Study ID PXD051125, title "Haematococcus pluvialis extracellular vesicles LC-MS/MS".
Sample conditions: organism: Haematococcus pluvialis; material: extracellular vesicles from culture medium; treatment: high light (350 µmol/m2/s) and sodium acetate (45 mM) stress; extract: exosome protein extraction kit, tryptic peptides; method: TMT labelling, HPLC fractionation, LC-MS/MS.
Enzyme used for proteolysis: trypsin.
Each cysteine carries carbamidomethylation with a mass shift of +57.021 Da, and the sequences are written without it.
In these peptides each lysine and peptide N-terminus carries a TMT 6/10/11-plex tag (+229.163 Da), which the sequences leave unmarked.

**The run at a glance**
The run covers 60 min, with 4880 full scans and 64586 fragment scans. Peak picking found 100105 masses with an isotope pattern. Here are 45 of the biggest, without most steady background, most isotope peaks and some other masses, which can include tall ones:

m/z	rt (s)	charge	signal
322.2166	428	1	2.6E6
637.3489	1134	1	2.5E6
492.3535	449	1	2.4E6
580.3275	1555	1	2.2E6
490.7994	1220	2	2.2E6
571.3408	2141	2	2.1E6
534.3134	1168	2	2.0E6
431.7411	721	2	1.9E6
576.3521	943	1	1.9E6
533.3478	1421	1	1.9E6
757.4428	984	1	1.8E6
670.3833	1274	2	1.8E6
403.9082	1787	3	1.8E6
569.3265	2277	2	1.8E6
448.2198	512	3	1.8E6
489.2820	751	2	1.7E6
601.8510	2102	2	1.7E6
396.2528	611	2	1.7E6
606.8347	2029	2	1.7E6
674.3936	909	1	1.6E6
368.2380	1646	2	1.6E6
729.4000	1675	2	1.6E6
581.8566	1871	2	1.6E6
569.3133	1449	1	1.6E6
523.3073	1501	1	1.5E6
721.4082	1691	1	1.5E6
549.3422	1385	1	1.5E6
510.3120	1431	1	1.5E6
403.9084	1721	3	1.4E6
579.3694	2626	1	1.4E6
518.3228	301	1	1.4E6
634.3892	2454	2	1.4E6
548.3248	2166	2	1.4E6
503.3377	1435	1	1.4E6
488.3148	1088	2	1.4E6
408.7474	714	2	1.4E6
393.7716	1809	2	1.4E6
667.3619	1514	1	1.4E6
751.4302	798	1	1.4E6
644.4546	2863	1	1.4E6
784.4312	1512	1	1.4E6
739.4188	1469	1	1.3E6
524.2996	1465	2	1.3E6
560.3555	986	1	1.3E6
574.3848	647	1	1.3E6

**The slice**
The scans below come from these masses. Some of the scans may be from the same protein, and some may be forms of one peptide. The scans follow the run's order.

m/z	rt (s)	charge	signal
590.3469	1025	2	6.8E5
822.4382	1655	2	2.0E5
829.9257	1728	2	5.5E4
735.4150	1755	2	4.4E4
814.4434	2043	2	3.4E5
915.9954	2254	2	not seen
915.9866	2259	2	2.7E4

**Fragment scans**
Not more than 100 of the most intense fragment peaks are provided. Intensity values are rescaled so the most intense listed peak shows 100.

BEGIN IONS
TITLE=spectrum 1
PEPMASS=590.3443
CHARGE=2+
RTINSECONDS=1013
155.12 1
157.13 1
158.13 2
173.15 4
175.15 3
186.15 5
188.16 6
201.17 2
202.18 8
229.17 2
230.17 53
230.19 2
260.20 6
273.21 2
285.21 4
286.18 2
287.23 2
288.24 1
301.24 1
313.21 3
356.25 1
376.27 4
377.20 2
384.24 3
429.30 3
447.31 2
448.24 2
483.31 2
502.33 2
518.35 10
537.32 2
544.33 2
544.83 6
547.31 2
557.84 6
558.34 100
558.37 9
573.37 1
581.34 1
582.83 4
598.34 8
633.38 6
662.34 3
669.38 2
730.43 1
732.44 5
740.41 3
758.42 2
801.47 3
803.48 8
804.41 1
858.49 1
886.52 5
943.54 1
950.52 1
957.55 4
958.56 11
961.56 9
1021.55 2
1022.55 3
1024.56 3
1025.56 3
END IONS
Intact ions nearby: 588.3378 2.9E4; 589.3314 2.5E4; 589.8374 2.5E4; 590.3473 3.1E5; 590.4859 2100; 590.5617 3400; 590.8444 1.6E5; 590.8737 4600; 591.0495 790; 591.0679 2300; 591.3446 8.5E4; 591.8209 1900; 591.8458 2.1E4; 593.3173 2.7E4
Annotated peaks: 376.27 is y(1) +K, 447.31 is y(2) +A, 518.35 is y(3) +A, 633.38 is y(4) +D, 732.44 is y(5) +V, 803.48 is y(6) +A, 377.20 is b(1) +M[Oxidation], 448.24 is b(2) +A, 547.31 is b(3) +V, 662.34 is b(4) +D, 804.41 is b(6) +AA, 429.30 is y(2)-H2O, 384.24 is b(2)-CH4SO, 483.31 is b(3)-CH4SO, 598.34 is b(4)-CH4SO, 669.38 is b(5)-CH4SO, 740.41 is b(6)-CH4SO, 558.34 is precursor-CH4SO 2+, 581.34 is precursor-H2O 2+, 230.17 is tag ion
Sequences that fit:
1. M[Oxidation]AVDAAK - very likely, 90%

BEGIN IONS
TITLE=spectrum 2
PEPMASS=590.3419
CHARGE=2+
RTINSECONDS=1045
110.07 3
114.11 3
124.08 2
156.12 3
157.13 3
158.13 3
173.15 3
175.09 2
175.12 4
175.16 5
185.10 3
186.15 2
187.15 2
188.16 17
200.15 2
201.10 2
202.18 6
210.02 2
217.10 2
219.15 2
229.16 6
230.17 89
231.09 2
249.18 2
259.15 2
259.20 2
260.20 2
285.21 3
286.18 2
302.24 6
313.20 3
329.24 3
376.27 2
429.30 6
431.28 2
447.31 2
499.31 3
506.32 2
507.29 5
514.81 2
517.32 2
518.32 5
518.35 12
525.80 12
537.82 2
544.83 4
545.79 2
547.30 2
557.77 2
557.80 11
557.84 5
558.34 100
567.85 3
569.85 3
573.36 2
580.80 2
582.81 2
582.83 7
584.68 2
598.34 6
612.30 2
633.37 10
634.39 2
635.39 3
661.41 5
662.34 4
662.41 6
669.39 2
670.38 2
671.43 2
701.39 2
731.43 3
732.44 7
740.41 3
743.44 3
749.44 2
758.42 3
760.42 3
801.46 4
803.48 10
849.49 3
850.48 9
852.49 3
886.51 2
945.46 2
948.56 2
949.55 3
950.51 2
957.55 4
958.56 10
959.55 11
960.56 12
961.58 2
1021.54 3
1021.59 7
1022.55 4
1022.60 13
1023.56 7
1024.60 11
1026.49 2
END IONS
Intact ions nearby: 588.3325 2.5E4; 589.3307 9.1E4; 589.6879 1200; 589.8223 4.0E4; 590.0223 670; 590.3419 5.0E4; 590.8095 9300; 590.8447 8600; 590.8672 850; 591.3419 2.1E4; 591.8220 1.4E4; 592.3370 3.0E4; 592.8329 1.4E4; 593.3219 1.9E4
The same precursor as scan 1. Shared peaks include scan 1's b(3), b(4), y(1), y(2), y(3), y(4), y(5) and y(6).
Annotated peaks: 376.27 is y(1) +K, 447.31 is y(2) +A, 518.35 is y(3) +A, 633.37 is y(4) +D, 732.44 is y(5) +V, 803.48 is y(6) +A, 547.30 is b(3) +M[Oxidation]AV, 662.34 is b(4) +D, 429.30 is y(2)-H2O, 598.34 is b(4)-CH4SO, 740.41 is b(6)-CH4SO, 558.34 is precursor-CH4SO 2+, 230.17 is tag ion
Sequences that fit:
1. M[Oxidation]AVDAAK - very likely, 90%

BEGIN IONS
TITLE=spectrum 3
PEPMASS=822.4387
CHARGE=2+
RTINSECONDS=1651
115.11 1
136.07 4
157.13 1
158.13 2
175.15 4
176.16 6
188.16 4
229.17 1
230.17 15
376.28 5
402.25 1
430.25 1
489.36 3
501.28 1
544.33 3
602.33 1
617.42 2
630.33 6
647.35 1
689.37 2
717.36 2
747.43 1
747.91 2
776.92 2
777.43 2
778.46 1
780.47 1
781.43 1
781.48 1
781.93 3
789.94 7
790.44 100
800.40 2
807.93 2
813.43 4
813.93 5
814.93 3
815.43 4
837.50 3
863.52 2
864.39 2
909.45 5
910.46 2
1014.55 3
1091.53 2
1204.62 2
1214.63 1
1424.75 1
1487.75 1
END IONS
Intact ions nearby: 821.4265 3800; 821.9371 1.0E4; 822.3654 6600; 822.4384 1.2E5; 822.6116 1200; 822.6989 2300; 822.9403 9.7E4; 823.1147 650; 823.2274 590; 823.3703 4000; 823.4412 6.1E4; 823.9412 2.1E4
Annotated peaks: 376.28 is y(1) +K, 489.36 is y(2) +I, 617.42 is y(3) +Q, 780.47 is y(4) +Y, 1014.55 is y(6) +SM[Oxidation], 1214.63 is y(8) +AE, 430.25 is b(2) +AE, 501.28 is b(3) +A, 630.33 is b(4) +E, 717.36 is b(5) +S, 864.39 is b(6) +M[Oxidation], 863.52 is y(5)-CH4SO, 800.40 is b(6)-CH4SO, 402.25 is a(2), 602.33 is a(4), 689.37 is a(5), 790.44 is precursor-CH4SO 2+, 813.43 is precursor-H2O 2+, 813.93 is precursor-NH3 2+, 136.07 is immonium Y, 230.17 is tag ion
Sequences that fit:
1. AEAESM[Oxidation]YQIK - near certain, 99%

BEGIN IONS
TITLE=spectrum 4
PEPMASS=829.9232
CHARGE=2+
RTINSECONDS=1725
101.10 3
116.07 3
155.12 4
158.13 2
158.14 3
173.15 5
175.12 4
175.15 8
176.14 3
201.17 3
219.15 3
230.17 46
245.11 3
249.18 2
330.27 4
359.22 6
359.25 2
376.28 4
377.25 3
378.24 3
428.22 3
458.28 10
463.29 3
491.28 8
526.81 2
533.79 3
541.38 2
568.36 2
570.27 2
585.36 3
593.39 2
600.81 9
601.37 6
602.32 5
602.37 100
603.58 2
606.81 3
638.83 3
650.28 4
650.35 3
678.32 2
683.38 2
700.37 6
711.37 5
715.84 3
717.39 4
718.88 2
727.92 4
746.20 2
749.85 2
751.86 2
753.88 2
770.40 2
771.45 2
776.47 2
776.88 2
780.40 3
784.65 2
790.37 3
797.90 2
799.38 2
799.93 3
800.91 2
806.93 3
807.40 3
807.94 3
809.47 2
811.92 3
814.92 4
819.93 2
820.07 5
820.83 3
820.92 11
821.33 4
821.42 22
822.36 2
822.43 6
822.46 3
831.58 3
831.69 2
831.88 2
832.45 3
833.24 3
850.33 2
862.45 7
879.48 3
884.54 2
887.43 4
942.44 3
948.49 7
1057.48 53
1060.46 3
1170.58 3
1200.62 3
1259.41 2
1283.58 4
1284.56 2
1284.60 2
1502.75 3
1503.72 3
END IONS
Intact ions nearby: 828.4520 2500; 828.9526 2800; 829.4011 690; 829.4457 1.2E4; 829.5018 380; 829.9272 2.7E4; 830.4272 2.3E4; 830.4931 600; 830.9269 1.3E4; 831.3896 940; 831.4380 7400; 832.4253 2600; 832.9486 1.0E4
Annotated peaks: 376.28 is y(1) +K, 602.37 is y(3) +PE, 717.39 is y(4) +D, 948.49 is y(7) +SSG, 491.28 is b(2) +FN, 711.37 is b(4) +GY, 942.44 is b(7) +SSG, 1057.48 is b(8) +D, 1283.58 is b(10) +PE, 359.25 is y(1)-NH3, 700.37 is y(4)-NH3, 780.40 is b(5)-H2O, 463.29 is a(2), 820.92 is precursor-H2O 2+, 821.42 is precursor-NH3 2+, 230.17 is tag ion
Sequences that fit:
1. FNGYSSGDPEK - very likely, 95%

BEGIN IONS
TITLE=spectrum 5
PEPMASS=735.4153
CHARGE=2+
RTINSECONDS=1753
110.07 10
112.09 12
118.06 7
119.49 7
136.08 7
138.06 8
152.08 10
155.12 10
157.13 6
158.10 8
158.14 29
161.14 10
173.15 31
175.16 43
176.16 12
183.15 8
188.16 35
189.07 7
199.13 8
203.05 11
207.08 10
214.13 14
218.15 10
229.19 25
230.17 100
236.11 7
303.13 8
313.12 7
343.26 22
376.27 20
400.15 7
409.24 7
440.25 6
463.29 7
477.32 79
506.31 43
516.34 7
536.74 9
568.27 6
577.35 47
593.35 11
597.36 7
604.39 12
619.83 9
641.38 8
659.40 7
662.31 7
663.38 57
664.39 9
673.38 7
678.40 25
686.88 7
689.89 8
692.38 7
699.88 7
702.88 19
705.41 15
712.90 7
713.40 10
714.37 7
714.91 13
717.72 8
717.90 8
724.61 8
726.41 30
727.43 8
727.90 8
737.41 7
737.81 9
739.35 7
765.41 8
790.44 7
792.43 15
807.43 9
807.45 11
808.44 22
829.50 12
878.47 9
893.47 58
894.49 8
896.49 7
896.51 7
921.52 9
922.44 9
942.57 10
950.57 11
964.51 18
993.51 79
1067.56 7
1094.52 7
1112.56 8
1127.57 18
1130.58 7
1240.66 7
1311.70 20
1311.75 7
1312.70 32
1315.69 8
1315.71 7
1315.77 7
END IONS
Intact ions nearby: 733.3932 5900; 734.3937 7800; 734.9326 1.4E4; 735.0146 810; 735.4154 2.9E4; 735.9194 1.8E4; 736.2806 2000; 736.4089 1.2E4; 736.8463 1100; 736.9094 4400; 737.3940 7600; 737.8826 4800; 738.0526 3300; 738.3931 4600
Annotated peaks: 376.27 is y(1) +K, 477.32 is y(2) +T, 663.38 is y(4) +AD, 792.43 is y(5) +E, 893.47 is y(6) +T, 964.51 is y(7) +A, 1127.57 is y(8) +Y, 343.26 is b(1) +L, 506.31 is b(2) +Y, 577.35 is b(3) +A, 678.40 is b(4) +T, 807.45 is b(5) +E, 878.47 is b(6) +A, 993.51 is b(7) +D, 726.41 is precursor-H2O 2+, 136.08 is immonium Y, 230.17 is tag ion
Sequences that fit:
1. LYATEADTK - near certain, 99%

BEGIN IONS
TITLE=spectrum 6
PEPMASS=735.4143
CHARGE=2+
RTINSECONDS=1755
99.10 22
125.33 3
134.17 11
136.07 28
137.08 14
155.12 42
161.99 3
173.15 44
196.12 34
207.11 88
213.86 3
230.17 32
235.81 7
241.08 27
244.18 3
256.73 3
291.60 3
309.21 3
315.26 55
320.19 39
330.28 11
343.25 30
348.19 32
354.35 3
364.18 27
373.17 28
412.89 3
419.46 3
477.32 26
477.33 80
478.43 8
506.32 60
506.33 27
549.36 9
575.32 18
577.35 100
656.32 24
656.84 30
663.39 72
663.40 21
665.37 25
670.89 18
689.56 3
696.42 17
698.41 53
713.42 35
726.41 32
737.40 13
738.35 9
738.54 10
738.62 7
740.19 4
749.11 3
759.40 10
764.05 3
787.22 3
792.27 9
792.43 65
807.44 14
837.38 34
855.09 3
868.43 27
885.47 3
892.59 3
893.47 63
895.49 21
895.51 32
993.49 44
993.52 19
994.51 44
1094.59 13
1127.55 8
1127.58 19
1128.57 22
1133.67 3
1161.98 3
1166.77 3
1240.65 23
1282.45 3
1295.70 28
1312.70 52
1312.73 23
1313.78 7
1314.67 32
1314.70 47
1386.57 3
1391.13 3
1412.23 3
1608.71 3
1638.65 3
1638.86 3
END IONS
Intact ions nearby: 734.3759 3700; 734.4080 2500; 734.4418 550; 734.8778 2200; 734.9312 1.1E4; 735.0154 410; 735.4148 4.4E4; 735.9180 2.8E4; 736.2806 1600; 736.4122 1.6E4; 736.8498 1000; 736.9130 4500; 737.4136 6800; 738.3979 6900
Same precursor as scan 5 and at about the same time. Shared peaks include that scan's b(3), b(5), b(7), y(2), y(4), y(5), y(6) and y(8).
Annotated peaks: 477.33 is y(2) +TK, 663.39 is y(4) +AD, 792.43 is y(5) +E, 893.47 is y(6) +T, 1127.58 is y(8) +YA, 343.25 is b(1) +L, 506.32 is b(2) +Y, 577.35 is b(3) +A, 807.44 is b(5) +TE, 993.52 is b(7) +AD, 575.32 is y(3)-NH3, 315.26 is a(1), 549.36 is a(3), 726.41 is precursor-H2O 2+, 136.07 is immonium Y, 1128.57 is y(8) iso1
Sequences that fit:
1. LYATEADTK - very likely, 95%

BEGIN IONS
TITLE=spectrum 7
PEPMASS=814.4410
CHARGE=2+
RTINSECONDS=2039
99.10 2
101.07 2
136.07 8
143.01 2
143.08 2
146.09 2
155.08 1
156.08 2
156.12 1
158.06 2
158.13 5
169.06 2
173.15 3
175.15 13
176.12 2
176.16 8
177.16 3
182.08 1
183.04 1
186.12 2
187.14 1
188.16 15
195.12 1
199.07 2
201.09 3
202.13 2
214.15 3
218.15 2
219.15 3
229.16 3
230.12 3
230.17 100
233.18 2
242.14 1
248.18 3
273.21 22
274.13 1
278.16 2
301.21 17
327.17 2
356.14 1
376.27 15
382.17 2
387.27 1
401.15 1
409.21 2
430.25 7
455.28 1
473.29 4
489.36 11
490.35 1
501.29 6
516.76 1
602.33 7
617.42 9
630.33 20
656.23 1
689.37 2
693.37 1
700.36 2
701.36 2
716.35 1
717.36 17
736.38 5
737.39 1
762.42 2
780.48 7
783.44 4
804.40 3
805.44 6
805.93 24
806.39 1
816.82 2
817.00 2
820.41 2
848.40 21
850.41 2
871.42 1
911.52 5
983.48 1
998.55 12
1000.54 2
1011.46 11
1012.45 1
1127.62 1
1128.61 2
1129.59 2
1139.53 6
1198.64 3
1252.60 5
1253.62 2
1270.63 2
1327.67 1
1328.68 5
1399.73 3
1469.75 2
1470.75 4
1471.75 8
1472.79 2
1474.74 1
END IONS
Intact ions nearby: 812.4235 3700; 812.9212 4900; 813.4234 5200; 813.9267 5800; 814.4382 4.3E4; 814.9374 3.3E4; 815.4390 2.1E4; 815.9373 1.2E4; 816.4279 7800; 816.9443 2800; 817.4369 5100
Relative to scan 3, the neutral mass is about 16.00 Da lighter. Shared peaks include that scan's b(2), b(3), b(4), b(5), y(1), y(2), y(3) and y(4). Shifted by that mass: that scan's b(6) to 848.40, y(6) to 998.55, y(8) to 1198.64.
Annotated peaks: 376.27 is y(1) +K, 489.36 is y(2) +I, 617.42 is y(3) +Q, 780.48 is y(4) +Y, 911.52 is y(5) +M, 998.55 is y(6) +S, 1127.62 is y(7) +E, 1198.64 is y(8) +A, 1327.67 is y(9) +E, 301.21 is b(1) +A, 430.25 is b(2) +E, 501.29 is b(3) +A, 630.33 is b(4) +E, 717.36 is b(5) +S, 848.40 is b(6) +M, 1011.46 is b(7) +Y, 1139.53 is b(8) +Q, 1252.60 is b(9) +I, 273.21 is a(1), 473.29 is a(3), 689.37 is a(5), 820.41 is a(6), 983.48 is a(7), 805.44 is precursor-H2O 2+, 805.93 is precursor-NH3 2+, 201.09 is int. EA, 136.07 is immonium Y, 230.17 is tag ion
Sequences that fit:
1. AEAESMYQIK - near certain, 99%

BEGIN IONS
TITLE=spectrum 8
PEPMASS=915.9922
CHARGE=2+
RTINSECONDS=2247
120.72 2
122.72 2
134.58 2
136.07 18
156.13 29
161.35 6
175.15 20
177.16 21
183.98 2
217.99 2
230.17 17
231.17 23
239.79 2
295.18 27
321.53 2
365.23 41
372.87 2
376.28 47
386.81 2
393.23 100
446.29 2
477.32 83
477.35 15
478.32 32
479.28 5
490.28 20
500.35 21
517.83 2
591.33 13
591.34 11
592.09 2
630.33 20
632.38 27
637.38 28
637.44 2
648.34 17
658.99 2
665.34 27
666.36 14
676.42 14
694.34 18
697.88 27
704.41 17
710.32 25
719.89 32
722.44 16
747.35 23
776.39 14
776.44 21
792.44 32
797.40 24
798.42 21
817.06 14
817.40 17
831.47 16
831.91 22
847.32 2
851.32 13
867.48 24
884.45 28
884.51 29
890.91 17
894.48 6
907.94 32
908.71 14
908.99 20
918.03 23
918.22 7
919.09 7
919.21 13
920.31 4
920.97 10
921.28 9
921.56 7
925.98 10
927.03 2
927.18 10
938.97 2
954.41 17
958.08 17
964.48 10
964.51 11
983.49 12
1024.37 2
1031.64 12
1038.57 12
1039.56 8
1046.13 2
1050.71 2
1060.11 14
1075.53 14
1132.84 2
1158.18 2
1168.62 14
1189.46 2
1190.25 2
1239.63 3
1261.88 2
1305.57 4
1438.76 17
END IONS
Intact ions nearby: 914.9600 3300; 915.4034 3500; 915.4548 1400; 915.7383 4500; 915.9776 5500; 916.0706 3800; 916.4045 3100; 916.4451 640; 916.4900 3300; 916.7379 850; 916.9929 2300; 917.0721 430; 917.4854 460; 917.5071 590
Against scan 5, this peptide measures about 361.15 Da heavier. Recurring here: scan 5's y(1), y(2), y(5) and y(7). Shifted by that mass: that scan's b(1) to 704.41 (b(4) here), b(2) to 867.48 (b(5) here), b(4) to 1039.56 (b(7) here), b(5) to 1168.62 (b(8) here), b(6) to 1239.63 (b(9) here).
Annotated peaks: 376.28 is y(1) +K, 477.32 is y(2) +T, 792.44 is y(5) +EAD, 964.51 is y(7) +AT, 1438.76 is y(11), 719.89 is y(11) 2+, 393.23 is b(1) +Y, 490.28 is b(2) +P, 591.33 is b(3) +T, 704.41 is b(4) +L, 867.48 is b(5) +Y, 1039.56 is b(7) +AT, 1168.62 is b(8) +E, 1239.63 is b(9) +A, 365.23 is a(1), 676.42 is a(4), 136.07 is immonium Y, 230.17 is tag ion
Sequences that fit:
1. YPTLYATEADTK - near certain, 99%

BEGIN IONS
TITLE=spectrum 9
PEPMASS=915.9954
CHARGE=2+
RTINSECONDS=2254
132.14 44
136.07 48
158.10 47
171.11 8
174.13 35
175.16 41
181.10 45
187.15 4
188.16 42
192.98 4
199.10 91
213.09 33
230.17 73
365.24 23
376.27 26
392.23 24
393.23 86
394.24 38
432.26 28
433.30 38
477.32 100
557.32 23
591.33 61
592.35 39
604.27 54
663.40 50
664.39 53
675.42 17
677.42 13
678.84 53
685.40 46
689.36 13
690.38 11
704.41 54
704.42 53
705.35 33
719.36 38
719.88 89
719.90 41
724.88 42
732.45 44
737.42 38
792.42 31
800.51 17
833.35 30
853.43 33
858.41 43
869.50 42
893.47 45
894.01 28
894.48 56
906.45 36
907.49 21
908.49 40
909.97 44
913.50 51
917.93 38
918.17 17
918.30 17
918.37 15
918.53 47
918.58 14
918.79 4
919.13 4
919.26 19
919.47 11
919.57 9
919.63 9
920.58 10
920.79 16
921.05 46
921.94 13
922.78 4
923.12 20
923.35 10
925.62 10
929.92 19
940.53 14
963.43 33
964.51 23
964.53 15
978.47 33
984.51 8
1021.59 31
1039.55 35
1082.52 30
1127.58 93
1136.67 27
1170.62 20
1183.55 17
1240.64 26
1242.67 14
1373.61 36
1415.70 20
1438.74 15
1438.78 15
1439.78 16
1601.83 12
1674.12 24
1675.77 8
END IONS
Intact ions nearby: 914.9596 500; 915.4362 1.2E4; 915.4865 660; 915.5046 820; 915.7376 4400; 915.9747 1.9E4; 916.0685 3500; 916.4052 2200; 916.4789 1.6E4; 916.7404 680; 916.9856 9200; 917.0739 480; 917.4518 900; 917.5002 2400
Same precursor as scan 8 and at about the same time. Shared peaks include scan 8's b(4), b(7), y(1), y(2), y(5), y(7), y(11) and y(11) 2+.
Annotated peaks: 376.27 is y(1) +K, 477.32 is y(2) +T, 592.35 is y(3) +D, 663.40 is y(4) +A, 792.42 is y(5) +E, 893.47 is y(6) +T, 964.51 is y(7) +A, 1127.58 is y(8) +Y, 1240.64 is y(9) +L, 1438.78 is y(11) +PT, 719.88 is y(11) 2+, 393.23 is b(1) +Y, 591.33 is b(3) +PT, 704.42 is b(4) +L, 1039.55 is b(7) +YAT, 365.24 is a(1), 907.49 is precursor-NH3 2+, 136.07 is immonium Y, 230.17 is tag ion, 1439.78 is y(11) iso1
Sequences that fit:
1. YPTLYATEADTK - near certain, 99%

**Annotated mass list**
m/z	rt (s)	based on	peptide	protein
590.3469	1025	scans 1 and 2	M[Oxidation]AVDAAK	Glutathione S-transferase 3, mitochondrial (A0A699ZWS3)
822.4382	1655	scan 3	AEAESM[Oxidation]YQIK	-
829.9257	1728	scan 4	FNGYSSGDPEK	Glutathione S-transferase 3, mitochondrial (A0A699ZWS3)
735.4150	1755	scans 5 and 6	LYATEADTK	Glutathione S-transferase 3, mitochondrial (A0A699ZWS3)
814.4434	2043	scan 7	AEAESMYQIK	-
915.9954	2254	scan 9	YPTLYATEADTK	Glutathione S-transferase 3, mitochondrial (A0A699ZWS3)
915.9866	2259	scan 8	YPTLYATEADTK	Glutathione S-transferase 3, mitochondrial (A0A699ZWS3)

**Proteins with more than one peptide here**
- Scans 1, 2, 4, 5, 6, 8 and 9: 4 peptides of Glutathione S-transferase 3, mitochondrial (HaLaN_24571, A0A699ZWS3, Haematococcus lacustris). These scans cover residues 64-75, 127-137 and 158-164 of its 168 residues.